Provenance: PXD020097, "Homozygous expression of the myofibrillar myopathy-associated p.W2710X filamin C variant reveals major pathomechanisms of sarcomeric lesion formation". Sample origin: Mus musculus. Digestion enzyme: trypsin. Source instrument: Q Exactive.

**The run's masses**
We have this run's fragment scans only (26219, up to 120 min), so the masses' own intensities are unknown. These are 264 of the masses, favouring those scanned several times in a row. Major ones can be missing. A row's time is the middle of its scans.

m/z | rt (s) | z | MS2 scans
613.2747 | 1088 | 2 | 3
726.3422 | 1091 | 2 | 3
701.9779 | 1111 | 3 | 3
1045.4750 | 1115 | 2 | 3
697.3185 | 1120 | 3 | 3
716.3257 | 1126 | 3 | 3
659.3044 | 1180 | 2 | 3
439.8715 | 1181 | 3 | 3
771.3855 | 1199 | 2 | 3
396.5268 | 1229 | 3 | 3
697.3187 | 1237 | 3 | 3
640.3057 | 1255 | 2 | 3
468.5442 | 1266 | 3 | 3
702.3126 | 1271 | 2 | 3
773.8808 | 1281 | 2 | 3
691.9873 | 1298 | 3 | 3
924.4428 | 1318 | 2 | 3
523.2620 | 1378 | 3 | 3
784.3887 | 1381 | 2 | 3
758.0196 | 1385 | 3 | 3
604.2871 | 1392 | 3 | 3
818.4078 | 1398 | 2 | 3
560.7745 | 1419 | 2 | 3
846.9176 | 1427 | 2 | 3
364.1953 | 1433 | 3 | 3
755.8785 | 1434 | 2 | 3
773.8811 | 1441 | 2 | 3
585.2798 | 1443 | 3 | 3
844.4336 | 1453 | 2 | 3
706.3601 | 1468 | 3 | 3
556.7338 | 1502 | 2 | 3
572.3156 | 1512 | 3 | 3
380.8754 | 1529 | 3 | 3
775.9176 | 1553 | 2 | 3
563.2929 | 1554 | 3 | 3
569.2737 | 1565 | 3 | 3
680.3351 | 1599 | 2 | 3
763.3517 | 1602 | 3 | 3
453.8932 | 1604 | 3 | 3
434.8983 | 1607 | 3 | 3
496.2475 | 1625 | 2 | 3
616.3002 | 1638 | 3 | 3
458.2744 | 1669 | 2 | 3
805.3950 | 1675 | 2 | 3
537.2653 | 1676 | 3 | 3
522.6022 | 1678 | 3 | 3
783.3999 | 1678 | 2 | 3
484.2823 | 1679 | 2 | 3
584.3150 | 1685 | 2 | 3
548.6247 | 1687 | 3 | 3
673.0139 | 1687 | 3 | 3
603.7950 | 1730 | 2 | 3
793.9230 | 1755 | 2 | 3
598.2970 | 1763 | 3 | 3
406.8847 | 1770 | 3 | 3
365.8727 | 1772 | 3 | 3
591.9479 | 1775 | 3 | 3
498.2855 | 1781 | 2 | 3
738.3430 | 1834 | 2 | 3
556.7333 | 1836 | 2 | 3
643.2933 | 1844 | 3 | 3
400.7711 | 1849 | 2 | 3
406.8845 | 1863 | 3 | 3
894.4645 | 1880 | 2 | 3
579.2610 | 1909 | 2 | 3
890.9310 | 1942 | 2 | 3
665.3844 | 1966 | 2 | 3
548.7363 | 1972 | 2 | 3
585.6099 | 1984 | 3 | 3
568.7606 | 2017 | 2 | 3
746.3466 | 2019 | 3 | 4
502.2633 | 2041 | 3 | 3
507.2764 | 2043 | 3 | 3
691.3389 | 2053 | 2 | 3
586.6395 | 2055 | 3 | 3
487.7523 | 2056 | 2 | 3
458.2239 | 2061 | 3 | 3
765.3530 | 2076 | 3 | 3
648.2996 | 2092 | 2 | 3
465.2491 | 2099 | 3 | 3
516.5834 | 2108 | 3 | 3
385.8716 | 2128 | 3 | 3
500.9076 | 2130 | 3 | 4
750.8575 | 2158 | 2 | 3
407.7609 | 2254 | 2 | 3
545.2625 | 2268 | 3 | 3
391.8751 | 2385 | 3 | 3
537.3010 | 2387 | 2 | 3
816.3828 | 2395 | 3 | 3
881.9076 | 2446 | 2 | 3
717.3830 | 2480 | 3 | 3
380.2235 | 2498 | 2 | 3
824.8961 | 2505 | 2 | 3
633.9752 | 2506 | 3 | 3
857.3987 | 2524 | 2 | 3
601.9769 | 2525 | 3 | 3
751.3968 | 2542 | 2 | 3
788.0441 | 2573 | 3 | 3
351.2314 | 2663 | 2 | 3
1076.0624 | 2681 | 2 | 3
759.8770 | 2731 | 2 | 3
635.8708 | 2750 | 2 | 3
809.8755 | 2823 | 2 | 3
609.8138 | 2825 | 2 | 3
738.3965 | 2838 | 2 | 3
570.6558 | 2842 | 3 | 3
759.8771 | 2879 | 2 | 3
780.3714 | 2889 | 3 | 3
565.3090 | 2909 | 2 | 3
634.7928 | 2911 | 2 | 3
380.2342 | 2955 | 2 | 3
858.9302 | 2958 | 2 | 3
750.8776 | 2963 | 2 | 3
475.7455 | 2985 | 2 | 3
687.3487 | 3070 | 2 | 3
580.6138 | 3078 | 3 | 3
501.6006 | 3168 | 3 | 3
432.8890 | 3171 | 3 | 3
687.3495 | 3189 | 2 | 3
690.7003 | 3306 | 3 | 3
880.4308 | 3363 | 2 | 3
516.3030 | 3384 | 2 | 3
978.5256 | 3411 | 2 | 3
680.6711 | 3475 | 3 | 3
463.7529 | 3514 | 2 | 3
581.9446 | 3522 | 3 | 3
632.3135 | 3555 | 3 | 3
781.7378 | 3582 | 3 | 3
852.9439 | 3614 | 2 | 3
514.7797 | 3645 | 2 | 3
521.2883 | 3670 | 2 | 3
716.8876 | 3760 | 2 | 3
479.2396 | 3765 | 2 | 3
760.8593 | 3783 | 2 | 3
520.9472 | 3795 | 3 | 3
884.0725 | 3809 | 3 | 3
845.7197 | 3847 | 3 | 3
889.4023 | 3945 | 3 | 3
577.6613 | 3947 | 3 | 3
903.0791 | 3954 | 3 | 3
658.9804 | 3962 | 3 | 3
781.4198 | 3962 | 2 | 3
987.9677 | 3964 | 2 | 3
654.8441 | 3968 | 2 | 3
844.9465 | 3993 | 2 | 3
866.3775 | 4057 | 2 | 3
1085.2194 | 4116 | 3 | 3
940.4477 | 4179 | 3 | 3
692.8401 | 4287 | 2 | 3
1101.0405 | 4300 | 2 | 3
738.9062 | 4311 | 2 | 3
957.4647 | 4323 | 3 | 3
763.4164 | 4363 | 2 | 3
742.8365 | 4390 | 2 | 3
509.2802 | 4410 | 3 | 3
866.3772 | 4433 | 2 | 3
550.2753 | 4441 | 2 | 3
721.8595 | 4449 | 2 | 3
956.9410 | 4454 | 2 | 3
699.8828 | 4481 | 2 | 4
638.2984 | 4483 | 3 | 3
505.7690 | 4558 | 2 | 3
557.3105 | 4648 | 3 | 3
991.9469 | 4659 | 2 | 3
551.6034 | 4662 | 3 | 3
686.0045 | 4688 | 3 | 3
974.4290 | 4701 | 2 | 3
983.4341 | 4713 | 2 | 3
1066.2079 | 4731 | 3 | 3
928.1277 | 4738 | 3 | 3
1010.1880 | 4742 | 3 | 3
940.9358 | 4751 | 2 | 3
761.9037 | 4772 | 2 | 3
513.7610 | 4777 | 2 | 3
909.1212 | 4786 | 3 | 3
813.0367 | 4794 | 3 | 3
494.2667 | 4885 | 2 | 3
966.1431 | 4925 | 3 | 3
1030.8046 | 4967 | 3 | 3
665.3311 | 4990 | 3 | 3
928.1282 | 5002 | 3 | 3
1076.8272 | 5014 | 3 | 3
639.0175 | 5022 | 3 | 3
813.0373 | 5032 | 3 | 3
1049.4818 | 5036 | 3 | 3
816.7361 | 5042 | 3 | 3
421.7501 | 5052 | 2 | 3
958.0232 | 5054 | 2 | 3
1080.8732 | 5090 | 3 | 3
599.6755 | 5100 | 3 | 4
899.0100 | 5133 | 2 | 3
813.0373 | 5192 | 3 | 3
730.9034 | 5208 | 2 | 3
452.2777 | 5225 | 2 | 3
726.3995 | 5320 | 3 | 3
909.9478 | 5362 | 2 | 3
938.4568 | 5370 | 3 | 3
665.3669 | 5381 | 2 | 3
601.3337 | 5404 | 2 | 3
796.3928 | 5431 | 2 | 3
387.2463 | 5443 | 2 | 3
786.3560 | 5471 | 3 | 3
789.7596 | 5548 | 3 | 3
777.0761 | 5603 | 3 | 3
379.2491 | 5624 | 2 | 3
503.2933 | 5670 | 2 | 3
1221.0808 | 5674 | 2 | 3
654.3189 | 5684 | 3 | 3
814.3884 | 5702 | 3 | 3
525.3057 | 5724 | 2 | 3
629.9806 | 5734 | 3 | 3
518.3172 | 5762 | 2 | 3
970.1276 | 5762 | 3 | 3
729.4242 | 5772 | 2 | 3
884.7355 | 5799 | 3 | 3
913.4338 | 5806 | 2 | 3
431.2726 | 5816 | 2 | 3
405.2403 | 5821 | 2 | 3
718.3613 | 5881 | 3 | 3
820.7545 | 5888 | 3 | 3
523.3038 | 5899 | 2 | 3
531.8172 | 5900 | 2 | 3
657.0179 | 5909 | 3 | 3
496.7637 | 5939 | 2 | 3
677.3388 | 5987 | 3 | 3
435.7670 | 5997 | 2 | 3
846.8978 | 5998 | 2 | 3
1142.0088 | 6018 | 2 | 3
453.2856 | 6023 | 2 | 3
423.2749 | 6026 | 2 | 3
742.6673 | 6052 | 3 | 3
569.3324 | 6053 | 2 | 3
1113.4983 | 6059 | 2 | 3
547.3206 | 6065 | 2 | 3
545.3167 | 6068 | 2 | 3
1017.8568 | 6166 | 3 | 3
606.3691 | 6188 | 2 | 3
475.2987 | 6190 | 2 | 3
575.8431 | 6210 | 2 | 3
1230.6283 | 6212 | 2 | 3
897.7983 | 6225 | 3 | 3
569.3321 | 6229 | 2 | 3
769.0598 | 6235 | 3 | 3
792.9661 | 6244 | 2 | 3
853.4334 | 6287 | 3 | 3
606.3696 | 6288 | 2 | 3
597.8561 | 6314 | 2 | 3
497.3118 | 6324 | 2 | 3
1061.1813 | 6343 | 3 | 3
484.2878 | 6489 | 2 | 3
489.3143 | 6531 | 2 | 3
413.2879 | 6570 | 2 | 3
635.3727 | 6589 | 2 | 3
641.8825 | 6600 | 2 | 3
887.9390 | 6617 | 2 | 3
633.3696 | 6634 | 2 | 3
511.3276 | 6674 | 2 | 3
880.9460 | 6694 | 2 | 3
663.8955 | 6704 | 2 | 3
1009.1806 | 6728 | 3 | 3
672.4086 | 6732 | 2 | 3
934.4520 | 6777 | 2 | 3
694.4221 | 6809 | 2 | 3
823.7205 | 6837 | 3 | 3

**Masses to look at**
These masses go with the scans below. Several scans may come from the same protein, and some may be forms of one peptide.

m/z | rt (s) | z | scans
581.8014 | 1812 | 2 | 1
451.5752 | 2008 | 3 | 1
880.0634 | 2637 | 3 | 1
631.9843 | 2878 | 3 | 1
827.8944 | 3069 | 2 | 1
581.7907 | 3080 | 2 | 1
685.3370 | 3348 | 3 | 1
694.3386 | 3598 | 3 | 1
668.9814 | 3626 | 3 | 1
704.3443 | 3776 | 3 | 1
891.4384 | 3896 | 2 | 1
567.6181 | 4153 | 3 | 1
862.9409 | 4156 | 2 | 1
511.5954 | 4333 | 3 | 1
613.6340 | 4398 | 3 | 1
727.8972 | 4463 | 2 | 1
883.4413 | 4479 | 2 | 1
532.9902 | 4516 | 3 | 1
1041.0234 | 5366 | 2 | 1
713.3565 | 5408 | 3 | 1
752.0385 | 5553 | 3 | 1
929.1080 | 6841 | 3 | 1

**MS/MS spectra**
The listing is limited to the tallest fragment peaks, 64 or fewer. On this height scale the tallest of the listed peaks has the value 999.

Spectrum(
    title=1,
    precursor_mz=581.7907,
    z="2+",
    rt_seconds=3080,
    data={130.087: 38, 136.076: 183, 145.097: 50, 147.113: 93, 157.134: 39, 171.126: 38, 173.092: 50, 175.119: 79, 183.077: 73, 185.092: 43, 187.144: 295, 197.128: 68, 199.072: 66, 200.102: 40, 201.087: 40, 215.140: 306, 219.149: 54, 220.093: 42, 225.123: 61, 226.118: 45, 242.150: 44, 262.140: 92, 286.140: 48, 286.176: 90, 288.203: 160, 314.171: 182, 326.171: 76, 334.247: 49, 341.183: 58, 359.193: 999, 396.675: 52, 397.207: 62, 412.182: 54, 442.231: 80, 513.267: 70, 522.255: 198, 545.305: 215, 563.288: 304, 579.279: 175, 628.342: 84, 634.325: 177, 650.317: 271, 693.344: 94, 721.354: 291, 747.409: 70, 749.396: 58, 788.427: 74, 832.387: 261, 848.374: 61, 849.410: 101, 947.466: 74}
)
Shortlist:
1. [+27.9949]-TAIQAAGYPDK (0.90)
Labelled peaks:
- y1-NH3, 130.087
- Y immonium, 136.076
- y1, 147.113
- a2, 173.092
- b2-H2O, 183.077
- int(QA), 200.102
- b2, 201.087
- int(IQ), 242.150
- y2, 262.140
- a3, 286.176
- b3, 314.171
- y3-H2O, 341.183
- y3, 359.193
- b4, 442.231
- b5, 513.267
- y4, 522.255
- y5, 579.279
- y6, 650.317
- y7, 721.354
- y8-NH3, 832.387
- y8, 849.410

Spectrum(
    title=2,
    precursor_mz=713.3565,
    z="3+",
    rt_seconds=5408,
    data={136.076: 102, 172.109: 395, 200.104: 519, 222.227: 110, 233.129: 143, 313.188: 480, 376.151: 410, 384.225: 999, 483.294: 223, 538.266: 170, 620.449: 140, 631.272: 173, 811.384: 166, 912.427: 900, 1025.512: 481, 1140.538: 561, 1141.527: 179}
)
Shortlist:
1. [+57.0215]-AAIAVPSAPYDITC[+57.0215]LESFR (0.75)
Labelled peaks:
- Y immonium, 136.076
- a2, 172.109
- b2, 200.104
- b3, 313.188
- int(PYD), 376.151
- b4, 384.225
- b5, 483.294
- y4, 538.266
- int(PSAPYD), 631.272
- y6, 811.384
- y7, 912.427
- y8, 1025.512
- y9, 1140.538

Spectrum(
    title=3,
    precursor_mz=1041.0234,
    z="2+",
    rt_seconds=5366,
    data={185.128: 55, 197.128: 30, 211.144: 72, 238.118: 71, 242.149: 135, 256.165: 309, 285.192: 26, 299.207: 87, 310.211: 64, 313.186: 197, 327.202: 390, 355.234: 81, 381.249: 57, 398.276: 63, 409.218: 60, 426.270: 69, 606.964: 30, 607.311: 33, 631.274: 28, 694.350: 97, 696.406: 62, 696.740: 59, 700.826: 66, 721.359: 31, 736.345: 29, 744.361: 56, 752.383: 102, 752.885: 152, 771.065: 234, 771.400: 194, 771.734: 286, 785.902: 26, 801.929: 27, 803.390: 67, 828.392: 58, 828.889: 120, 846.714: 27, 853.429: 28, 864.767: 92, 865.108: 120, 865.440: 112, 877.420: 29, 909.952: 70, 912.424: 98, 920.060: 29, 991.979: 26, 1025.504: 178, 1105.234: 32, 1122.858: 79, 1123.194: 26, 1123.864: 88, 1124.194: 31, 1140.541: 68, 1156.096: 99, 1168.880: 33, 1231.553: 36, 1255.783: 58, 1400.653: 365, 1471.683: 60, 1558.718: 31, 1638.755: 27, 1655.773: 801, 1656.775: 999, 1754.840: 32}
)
Shortlist:
1. AAIAVPSAPYDITC[+57.0215]LESFR (0.99)
Labelled peaks:
- b3, 256.165
- a4, 299.207
- b4, 327.202
- int(AIAV), 355.234
- int(IAVP), 381.249
- a5, 398.276
- y3, 409.218
- b5, 426.270
- int(PSAPYD), 631.274
- y11++, 700.826
- y12++, 736.345
- y14++, 828.392
- y7, 912.424
- y8, 1025.504
- y9, 1140.541
- y11, 1400.653
- y12, 1471.683
- y13, 1558.718
- y14-NH3, 1638.755
- y14, 1655.773
- y14 isotope, 1656.775
- y15, 1754.840

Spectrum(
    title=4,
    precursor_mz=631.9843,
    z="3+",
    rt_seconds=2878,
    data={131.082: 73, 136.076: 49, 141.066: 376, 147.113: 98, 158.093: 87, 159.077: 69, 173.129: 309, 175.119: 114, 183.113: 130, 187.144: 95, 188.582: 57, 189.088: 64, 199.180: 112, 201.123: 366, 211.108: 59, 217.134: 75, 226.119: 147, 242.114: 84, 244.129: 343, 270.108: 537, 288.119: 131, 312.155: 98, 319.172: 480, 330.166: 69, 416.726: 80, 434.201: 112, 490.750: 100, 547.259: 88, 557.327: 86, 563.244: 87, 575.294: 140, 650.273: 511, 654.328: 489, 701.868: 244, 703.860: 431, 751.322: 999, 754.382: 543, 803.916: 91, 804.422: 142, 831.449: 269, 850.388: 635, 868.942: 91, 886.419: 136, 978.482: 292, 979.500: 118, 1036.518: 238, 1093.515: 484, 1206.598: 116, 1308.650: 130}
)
Shortlist:
1. GTEVTVTIDKVTSEDSGR (0.99)
Labelled peaks:
- a2, 131.082
- b2-H2O, 141.066
- y1-NH3, 158.093
- b2, 159.077
- int(VT-CO), 173.129
- y1, 175.119
- int(VT-H2O), 183.113
- int(TS), 189.088
- int(VT), 201.123
- int(DK), 244.129
- b3-H2O, 270.108
- b3, 288.119
- int(TEV-H2O), 312.155
- y3, 319.172
- int(TEV), 330.166
- y4, 434.201
- y10++, 547.259
- y5, 563.244
- y6, 650.273
- y12++, 654.328
- y13++, 703.860
- y7, 751.322
- y14++, 754.382
- y15++, 803.916
- y15++ isotope, 804.422
- y8, 850.388
- y9, 978.482
- y10, 1093.515
- y11, 1206.598

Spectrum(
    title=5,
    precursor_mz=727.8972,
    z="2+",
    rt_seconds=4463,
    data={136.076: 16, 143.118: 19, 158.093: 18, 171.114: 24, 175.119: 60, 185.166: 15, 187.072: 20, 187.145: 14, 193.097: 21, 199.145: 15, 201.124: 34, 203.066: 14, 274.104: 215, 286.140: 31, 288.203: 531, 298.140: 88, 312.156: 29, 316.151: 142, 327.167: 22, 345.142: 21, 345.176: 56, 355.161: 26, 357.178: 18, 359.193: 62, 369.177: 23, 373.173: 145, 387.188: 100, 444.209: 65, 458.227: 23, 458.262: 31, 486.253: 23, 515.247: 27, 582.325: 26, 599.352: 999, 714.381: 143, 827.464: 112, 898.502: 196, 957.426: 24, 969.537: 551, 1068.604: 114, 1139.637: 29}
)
Shortlist:
1. ISDAVAALDPVDLR (0.99)
Labelled peaks:
- int(AV-CO), 143.118
- y1-NH3, 158.093
- int(AV), 171.114
- y1, 175.119
- int(DA), 187.072
- b2, 201.124
- int(SD), 203.066
- int(SDA), 274.104
- int(DAV), 286.140
- y2, 288.203
- b3-H2O, 298.140
- int(DPV), 312.156
- b3, 316.151
- int(DAVA), 357.178
- a4, 359.193
- b4-H2O, 369.177
- int(SDAV), 373.173
- b4, 387.188
- a5, 458.262
- b5, 486.253
- y5-NH3, 582.325
- y5, 599.352
- y6, 714.381
- y7, 827.464
- y8, 898.502
- y9, 969.537
- y10, 1068.604
- y11, 1139.637

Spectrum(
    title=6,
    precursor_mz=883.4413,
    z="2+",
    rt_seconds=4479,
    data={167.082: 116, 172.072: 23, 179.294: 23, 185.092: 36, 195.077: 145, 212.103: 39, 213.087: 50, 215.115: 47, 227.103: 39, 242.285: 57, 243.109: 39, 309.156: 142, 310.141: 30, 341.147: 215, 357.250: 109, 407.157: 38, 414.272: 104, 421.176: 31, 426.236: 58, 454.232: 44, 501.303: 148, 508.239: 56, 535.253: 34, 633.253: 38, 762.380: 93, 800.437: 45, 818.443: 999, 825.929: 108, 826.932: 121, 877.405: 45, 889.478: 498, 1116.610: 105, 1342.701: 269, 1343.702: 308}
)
Shortlist:
1. [+27.9949]-SPPNPENIAPGYSGPLK (0.85)
2. S[+27.9949]PPNPENIAPGYSGPLK (0.05)
Labelled peaks, assuming the first:
- a2, 185.092
- b2-H2O, 195.077
- int(PN), 212.103
- b2, 213.087
- int(PE), 227.103
- int(PPN), 309.156
- b3, 310.141
- int(NPE), 341.147
- y3, 357.250
- b4-NH3, 407.157
- y4, 414.272
- int(PENI), 454.232
- y5, 501.303
- int(PPNPE), 535.253
- b6-NH3, 633.253
- y8-H2O, 800.437
- y8, 818.443
- y16++, 825.929
- b8, 877.405
- y9, 889.478
- y11, 1116.610
- y13, 1342.701
- y13 isotope, 1343.702

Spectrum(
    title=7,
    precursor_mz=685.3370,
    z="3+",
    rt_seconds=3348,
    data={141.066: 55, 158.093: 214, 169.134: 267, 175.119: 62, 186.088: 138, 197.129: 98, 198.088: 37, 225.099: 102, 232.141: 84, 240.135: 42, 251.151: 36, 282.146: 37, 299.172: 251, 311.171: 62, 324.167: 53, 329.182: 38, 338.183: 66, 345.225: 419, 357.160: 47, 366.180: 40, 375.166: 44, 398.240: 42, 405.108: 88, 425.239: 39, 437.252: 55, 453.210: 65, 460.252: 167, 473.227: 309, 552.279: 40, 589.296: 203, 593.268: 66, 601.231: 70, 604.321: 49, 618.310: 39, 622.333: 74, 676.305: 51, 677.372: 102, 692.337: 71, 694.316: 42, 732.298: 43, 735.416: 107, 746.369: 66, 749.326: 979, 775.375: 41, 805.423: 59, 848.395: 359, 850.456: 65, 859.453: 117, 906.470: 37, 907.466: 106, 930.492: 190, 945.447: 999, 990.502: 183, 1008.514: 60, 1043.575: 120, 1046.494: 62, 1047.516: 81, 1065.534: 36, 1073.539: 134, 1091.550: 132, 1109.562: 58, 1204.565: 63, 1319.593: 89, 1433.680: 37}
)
Shortlist:
1. NALVSHLDGTTPVC[+57.0215]EDIGR (0.99)
Labelled peaks:
- a2, 158.093
- int(PV-CO), 169.134
- y1, 175.119
- b2, 186.088
- int(PV), 197.129
- int(SH), 225.099
- y2, 232.141
- int(HL), 251.151
- b3-NH3, 282.146
- b3, 299.172
- int(VSH), 324.167
- int(SHL), 338.183
- y3, 345.225
- int(PVC[+57.0215]), 357.160
- int(HLD), 366.180
- y6++, 375.166
- b4, 398.240
- int(C[+57.0215]ED), 405.108
- int(LVSH), 437.252
- int(SHLD), 453.210
- y4, 460.252
- y8++, 473.227
- y5, 589.296
- int(PVC[+57.0215]ED), 601.231
- b6-H2O, 604.321
- b6, 622.333
- y6-NH3, 732.298
- b7, 735.416
- y6, 749.326
- y7, 848.395
- b9, 907.466
- y8, 945.447
- b10-H2O, 990.502
- b10, 1008.514
- y9, 1046.494
- b11-H2O, 1091.550
- b11, 1109.562
- y11, 1204.565
- y12, 1319.593

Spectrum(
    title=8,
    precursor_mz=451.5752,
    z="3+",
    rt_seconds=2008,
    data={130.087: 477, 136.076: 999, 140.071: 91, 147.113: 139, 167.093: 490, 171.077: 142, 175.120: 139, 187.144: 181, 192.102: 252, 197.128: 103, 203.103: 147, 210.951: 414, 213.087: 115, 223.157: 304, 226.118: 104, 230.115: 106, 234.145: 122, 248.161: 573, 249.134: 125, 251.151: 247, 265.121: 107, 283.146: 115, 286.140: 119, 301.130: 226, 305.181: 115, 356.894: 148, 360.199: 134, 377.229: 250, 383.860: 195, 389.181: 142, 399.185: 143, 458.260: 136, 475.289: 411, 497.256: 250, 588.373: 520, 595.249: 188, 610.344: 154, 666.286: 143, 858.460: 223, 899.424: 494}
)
Shortlist: no reliable match

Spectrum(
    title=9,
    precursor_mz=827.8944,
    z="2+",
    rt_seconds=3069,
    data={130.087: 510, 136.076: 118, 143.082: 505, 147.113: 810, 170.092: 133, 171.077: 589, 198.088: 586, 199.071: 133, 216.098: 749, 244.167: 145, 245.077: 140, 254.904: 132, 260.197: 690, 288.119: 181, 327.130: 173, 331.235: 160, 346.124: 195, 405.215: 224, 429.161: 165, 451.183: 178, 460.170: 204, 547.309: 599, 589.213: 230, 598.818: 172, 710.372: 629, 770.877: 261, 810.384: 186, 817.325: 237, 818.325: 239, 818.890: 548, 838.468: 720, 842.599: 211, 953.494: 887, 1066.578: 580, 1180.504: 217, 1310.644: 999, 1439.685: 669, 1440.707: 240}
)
Shortlist: no confident match

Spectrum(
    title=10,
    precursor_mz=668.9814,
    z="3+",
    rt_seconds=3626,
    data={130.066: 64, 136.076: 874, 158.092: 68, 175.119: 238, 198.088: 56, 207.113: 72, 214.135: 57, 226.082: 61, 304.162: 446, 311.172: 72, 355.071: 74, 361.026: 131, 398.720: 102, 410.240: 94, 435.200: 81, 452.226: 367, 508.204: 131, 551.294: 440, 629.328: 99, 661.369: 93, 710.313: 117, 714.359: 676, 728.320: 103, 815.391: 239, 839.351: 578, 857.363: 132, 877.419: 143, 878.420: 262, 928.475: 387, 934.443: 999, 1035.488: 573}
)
Shortlist:
1. QPDTTGGAEITGYYVNYR (0.99)
Labelled peaks:
- Y immonium, 136.076
- y1-NH3, 158.092
- y1, 175.119
- y3-NH3, 435.200
- y3, 452.226
- y4, 551.294
- b8-H2O, 710.313
- y5, 714.359
- b8, 728.320
- b9-H2O, 839.351
- b9, 857.363
- y6, 877.419
- y7, 934.443
- y8, 1035.488

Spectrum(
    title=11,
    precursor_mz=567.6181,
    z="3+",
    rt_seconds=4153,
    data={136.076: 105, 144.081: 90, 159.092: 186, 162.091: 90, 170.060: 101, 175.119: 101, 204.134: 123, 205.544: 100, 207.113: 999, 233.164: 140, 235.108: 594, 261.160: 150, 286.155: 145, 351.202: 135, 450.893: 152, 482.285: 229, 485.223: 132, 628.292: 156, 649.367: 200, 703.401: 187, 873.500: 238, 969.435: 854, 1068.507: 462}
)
Shortlist:
1. SFLVWVNEEDH[+57.0215]LR (0.35)
Labelled peaks:
- W immonium, 159.092
- y1, 175.119
- a2, 207.113
- int(FL-CO), 233.164
- b2, 235.108
- int(FL), 261.160
- int(VW), 286.155
- y3, 482.285
- y7++, 485.223
- y7, 969.435
- y8, 1068.507

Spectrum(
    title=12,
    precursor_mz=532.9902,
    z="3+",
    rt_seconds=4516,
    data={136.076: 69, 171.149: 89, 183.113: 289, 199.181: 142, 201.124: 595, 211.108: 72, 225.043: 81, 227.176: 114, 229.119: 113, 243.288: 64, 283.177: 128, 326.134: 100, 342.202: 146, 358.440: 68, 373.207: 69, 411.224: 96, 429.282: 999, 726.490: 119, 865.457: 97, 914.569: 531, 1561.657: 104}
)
Shortlist:
1. EVDILISTALIPGKK (0.90)
Labelled peaks:
- int(IL-CO), 199.181
- a2, 201.124
- b2-H2O, 211.108
- int(IL), 227.176
- b2, 229.119
- int(PGK), 283.177
- b3-H2O, 326.134
- int(DIL), 342.202
- int(ISTA), 373.207
- y4, 429.282
- y7, 726.490
- y9, 914.569

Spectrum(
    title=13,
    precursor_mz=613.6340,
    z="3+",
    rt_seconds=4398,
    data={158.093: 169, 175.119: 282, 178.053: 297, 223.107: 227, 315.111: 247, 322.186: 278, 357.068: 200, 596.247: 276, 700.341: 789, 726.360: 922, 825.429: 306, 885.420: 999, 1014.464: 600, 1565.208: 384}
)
Shortlist:
1. [+57.0215]-C[+57.0215]PIQGLVEGQSYQFR (0.65)
Labelled peaks:
- y1-NH3, 158.093
- y1, 175.119
- b2, 315.111
- y2, 322.186
- b5-NH3, 596.247
- y5, 700.341
- b6, 726.360
- b7, 825.429
- y7, 885.420
- y8, 1014.464

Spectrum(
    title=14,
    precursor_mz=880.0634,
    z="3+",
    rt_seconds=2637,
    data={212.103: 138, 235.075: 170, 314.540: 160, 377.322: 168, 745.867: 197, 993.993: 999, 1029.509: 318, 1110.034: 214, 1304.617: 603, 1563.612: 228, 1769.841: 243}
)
Shortlist:
1. M[+15.9949]SGEC[+57.0215]APNVSVSVSTSH[+57.0215]TTISGGGSR (0.30)
Labelled peaks:
- int(PN), 212.103
- b2, 235.075
- y15++, 745.867
- y20++, 993.993
- y10, 1029.509
- y13, 1304.617

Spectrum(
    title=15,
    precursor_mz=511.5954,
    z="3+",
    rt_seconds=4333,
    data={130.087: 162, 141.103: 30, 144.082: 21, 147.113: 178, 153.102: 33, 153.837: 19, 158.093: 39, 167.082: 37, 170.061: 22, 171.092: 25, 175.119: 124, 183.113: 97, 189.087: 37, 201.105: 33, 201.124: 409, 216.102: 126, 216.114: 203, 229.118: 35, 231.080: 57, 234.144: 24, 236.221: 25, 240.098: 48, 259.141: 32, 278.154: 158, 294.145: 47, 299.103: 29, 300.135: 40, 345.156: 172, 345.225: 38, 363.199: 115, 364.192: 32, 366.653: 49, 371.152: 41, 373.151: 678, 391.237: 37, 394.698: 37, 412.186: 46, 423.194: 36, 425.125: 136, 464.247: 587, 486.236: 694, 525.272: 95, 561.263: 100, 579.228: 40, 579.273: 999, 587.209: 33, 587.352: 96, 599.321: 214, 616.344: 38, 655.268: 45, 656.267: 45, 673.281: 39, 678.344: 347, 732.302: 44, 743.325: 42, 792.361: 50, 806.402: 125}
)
Shortlist:
1. [+57.0215]-WELLQQVDTSTR (0.75)
Labelled peaks:
- y1-NH3, 158.093
- y1, 175.119
- int(TS), 189.087
- a1, 216.114
- y2-NH3, 259.141
- a2, 345.156
- y3, 363.199
- b2, 373.151
- y7-H2O++, 394.698
- y4, 464.247
- b3, 486.236
- y5-H2O, 561.263
- y5, 579.273
- b4, 599.321
- y6, 678.344
- y7, 806.402

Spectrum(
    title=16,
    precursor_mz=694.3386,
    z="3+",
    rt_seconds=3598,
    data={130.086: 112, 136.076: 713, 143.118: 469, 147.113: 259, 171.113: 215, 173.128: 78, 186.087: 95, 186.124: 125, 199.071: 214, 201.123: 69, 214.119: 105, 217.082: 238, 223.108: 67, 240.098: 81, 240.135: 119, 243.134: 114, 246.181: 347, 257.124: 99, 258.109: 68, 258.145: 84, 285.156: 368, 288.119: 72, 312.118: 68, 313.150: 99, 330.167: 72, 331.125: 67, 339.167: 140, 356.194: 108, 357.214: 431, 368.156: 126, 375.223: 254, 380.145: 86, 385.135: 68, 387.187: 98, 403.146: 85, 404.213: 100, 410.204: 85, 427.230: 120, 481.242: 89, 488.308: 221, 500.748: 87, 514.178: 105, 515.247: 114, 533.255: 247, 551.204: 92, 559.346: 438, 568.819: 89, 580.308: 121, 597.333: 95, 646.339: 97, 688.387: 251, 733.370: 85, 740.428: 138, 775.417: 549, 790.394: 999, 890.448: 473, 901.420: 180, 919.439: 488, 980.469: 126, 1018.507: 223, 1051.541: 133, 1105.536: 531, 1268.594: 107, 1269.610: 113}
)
Shortlist:
1. AVNAAGLSEYSQDSEAIEVK (0.99)
Labelled peaks:
- y1-NH3, 130.086
- Y immonium, 136.076
- a2, 143.118
- y1, 147.113
- b2, 171.113
- int(LS-CO), 173.128
- int(NA), 186.087
- int(VN-CO), 186.124
- int(SE-H2O), 199.071
- int(LS), 201.123
- int(VN), 214.119
- int(SE), 217.082
- int(GLS-H2O), 240.135
- int(IE), 243.134
- y2, 246.181
- int(NAA), 257.124
- int(GLS), 258.145
- b3, 285.156
- int(SEA), 288.119
- int(LSE), 330.167
- int(SQD), 331.125
- b4-NH3, 339.167
- b4, 356.194
- y3-H2O, 357.214
- y3, 375.223
- int(SEY), 380.145
- int(GLSE), 387.187
- int(DSEA), 403.146
- b5-NH3, 410.204
- b5, 427.230
- y4, 488.308
- y9-H2O++, 500.748
- y5, 559.346
- b7-NH3, 580.308
- b7, 597.333
- y6, 688.387
- y7, 775.417
- y8, 890.448
- y9, 1018.507
- y10, 1105.536
- y11, 1268.594

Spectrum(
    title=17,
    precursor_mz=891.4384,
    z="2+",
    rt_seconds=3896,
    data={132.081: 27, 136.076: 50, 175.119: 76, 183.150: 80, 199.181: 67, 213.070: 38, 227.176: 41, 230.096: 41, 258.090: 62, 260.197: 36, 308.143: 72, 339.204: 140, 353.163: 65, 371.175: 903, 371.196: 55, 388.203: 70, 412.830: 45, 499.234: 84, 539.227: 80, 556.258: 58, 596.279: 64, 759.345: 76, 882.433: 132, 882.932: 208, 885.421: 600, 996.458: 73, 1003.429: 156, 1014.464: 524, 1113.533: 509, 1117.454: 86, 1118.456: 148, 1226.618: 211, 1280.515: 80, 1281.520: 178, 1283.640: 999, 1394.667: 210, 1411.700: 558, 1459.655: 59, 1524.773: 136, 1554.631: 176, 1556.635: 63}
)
Shortlist:
1. C[+57.0215]PIQGLVEGQSYQFR (0.99)
Labelled peaks:
- Y immonium, 136.076
- y1, 175.119
- a2, 230.096
- b2, 258.090
- int(PIQ), 339.204
- b3-H2O, 353.163
- b3, 371.175
- b4, 499.234
- b5-NH3, 539.227
- b5, 556.258
- y4-NH3, 596.279
- prec-H2O++, 882.433
- prec-NH3++, 882.932
- y7, 885.421
- y8-H2O, 996.458
- y8, 1014.464
- y9, 1113.533
- y10, 1226.618
- y11, 1283.640
- y12-NH3, 1394.667
- y12, 1411.700
- y13, 1524.773

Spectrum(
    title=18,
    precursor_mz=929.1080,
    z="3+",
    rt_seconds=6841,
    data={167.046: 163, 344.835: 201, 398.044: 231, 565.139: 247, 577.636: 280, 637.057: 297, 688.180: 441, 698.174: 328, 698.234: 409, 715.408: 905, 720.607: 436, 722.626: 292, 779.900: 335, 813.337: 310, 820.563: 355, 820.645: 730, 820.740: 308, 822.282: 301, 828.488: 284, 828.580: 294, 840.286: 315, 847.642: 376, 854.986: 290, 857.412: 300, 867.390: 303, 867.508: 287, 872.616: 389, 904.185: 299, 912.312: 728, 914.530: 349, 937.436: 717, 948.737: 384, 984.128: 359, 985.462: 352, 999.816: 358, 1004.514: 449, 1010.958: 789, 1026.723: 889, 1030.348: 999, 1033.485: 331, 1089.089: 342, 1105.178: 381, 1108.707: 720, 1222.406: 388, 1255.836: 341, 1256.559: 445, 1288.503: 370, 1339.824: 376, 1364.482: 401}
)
Shortlist: unassigned

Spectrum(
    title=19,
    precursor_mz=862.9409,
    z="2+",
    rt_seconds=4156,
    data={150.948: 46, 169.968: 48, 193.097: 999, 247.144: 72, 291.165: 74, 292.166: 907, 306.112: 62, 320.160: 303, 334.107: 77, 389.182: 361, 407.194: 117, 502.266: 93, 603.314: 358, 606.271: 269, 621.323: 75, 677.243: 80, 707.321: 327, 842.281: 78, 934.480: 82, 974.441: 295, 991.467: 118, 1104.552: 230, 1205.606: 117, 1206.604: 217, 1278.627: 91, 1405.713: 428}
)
Shortlist:
1. [+57.0215]-YVSLTIQGVTAEDSGK (0.65)
Labelled peaks:
- a1, 193.097
- y3, 291.165
- a2, 292.166
- b2, 320.160
- b3-H2O, 389.182
- b3, 407.194
- b4-H2O, 502.266
- y6, 606.271
- b5, 621.323
- y7, 707.321
- y10-NH3, 974.441
- y10, 991.467
- y11, 1104.552
- y12, 1205.606
- y14, 1405.713

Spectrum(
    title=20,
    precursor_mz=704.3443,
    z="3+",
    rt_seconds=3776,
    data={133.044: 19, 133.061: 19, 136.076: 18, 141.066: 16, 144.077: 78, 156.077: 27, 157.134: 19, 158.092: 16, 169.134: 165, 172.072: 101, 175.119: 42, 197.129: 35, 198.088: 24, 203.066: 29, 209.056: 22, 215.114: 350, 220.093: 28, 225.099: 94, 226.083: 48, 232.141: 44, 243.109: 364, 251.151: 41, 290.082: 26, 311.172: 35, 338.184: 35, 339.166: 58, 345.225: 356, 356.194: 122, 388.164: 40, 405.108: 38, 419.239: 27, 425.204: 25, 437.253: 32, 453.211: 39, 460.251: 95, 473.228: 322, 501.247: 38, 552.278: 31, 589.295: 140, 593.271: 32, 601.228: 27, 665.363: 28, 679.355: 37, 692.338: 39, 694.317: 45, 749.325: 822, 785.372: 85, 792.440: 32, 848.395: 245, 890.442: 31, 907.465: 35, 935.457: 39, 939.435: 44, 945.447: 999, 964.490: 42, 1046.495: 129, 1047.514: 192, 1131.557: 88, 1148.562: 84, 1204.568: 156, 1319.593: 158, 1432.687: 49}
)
Against scan 7, this peptide measures about 57.02 Da heavier. Shared peaks include that scan's y5, y6, y7, y8, y8++, y9, y11 and y12. Moved by the same mass: scan 7's b2 to 243.109, b3 to 356.194, b6 to 679.355, b7 to 792.440, b9 to 964.490.
Shortlist:
1. [+57.0215]-NALVSHLDGTTPVC[+57.0215]EDIGR (0.75)
Labelled peaks:
- C(cam) immonium, 133.044
- a1, 144.077
- y1-NH3, 158.092
- int(PV-CO), 169.134
- b1, 172.072
- y1, 175.119
- int(PV), 197.129
- a2, 215.114
- b2-H2O, 225.099
- b2-NH3, 226.083
- y2, 232.141
- b2, 243.109
- int(HL), 251.151
- int(C[+57.0215]E), 290.082
- b3-H2O, 338.184
- b3-NH3, 339.166
- y3, 345.225
- b3, 356.194
- int(C[+57.0215]ED), 405.108
- b4-H2O, 437.253
- int(SHLD), 453.211
- y4, 460.251
- y8++, 473.228
- y5, 589.295
- int(PVC[+57.0215]ED), 601.228
- b6, 679.355
- y6, 749.325
- y14++, 785.372
- b7, 792.440
- y7, 848.395
- b8-NH3, 890.442
- b8, 907.465
- y8, 945.447
- b9, 964.490
- y9, 1046.495
- b10-H2O, 1047.514
- b11-H2O, 1148.562
- y11, 1204.568
- y12, 1319.593
- y13, 1432.687

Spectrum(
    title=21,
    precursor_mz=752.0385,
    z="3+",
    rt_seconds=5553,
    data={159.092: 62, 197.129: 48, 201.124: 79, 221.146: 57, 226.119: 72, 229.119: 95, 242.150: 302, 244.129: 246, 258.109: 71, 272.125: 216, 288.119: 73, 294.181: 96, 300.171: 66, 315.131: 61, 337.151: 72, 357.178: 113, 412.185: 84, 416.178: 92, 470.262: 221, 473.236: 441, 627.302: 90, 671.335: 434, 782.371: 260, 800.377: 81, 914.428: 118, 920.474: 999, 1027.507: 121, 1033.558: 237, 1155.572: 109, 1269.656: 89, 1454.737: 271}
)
Shortlist:
1. [+27.9949]-SGVTGEQIWLQINEPTPNDK (0.35)
Labelled peaks:
- W immonium, 159.092
- int(VT), 201.124
- int(QI), 242.150
- a3, 244.129
- int(EQ), 258.109
- b3, 272.125
- int(TGE), 288.119
- int(IW), 300.171
- int(GEQ), 315.131
- int(INE), 357.178
- b5-H2O, 412.185
- int(TGEQ), 416.178
- y4, 473.236
- y6, 671.335
- b8-H2O, 782.371
- b8, 800.377
- y8, 914.428
- y9, 1027.507
- y10, 1155.572
- b13, 1454.737

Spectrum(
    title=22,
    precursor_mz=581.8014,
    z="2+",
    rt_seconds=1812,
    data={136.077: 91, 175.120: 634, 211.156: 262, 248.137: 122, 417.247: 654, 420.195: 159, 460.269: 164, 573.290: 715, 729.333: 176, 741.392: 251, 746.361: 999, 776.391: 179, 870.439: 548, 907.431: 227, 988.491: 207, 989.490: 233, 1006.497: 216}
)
Shortlist:
1. RVGFGNDLER (0.99)
Labelled peaks:
- y1, 175.120
- y3, 417.247
- b4, 460.269
- prec-NH3++, 573.290
- b7-NH3, 729.333
- b7, 746.361
- y8, 907.431
- b9, 988.491
- b9 isotope, 989.490
- y9, 1006.497

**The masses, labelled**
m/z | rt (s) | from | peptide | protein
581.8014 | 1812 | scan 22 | RVGFGNDLER | Myom3
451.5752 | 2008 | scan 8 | unlabelled | -
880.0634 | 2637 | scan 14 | M[+15.9949]SGEC[+57.0215]APNVSVSVSTSH[+57.0215]TTISGGGSR (only a guess) | KRT1 of Homo sapiens (or a close relative), a contaminant, if the peptide is right
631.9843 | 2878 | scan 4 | GTEVTVTIDKVTSEDSGR | Myom3
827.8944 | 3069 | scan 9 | unlabelled | -
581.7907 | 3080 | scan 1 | [+27.9949]-TAIQAAGYPDK | Eno3
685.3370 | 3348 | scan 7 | NALVSHLDGTTPVC[+57.0215]EDIGR | Uqcrc1
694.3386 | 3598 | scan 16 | AVNAAGLSEYSQDSEAIEVK | Myom1
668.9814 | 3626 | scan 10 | QPDTTGGAEITGYYVNYR | Myom1
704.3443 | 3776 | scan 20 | [+57.0215]-NALVSHLDGTTPVC[+57.0215]EDIGR (uncertain) | Uqcrc1, if the peptide is right
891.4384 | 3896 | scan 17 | C[+57.0215]PIQGLVEGQSYQFR | Myom3
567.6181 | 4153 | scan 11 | SFLVWVNEEDH[+57.0215]LR (only a guess) | Ckm, if the peptide is right
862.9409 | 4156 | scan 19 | [+57.0215]-YVSLTIQGVTAEDSGK (uncertain) | Myom2, if the peptide is right
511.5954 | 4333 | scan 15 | [+57.0215]-WELLQQVDTSTR (uncertain) | KRT1 of Homo sapiens (or a close relative), a contaminant, if the peptide is right
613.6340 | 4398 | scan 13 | [+57.0215]-C[+57.0215]PIQGLVEGQSYQFR (uncertain) | Myom3, if the peptide is right
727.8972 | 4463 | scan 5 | ISDAVAALDPVDLR | Myom2
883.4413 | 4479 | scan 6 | [+27.9949]-SPPNPENIAPGYSGPLK (site uncertain) | Myoz2
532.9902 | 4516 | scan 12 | EVDILISTALIPGKK | Nnt
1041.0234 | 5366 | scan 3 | AAIAVPSAPYDITC[+57.0215]LESFR | a variant or close relative of Myom1
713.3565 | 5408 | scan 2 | [+57.0215]-AAIAVPSAPYDITC[+57.0215]LESFR (uncertain) | a variant or close relative of Myom1, if the peptide is right
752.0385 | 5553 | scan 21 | [+27.9949]-SGVTGEQIWLQINEPTPNDK (only a guess) | Myom1, if the peptide is right
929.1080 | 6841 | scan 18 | unlabelled | -

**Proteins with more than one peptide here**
- Scans 3, 10 and 16: 3 peptides of Myomesin-1 (Myom1, Q62234) or of its close relatives. Scans 2 and 21 may belong here too.
- Scans 4, 17 and 22: 3 peptides of Myomesin-3 (Myom3, A2ABU4). These scans cover residues 101-110, 433-447 and 1389-1406 of its 1439 residues. Scan 13 may belong here too.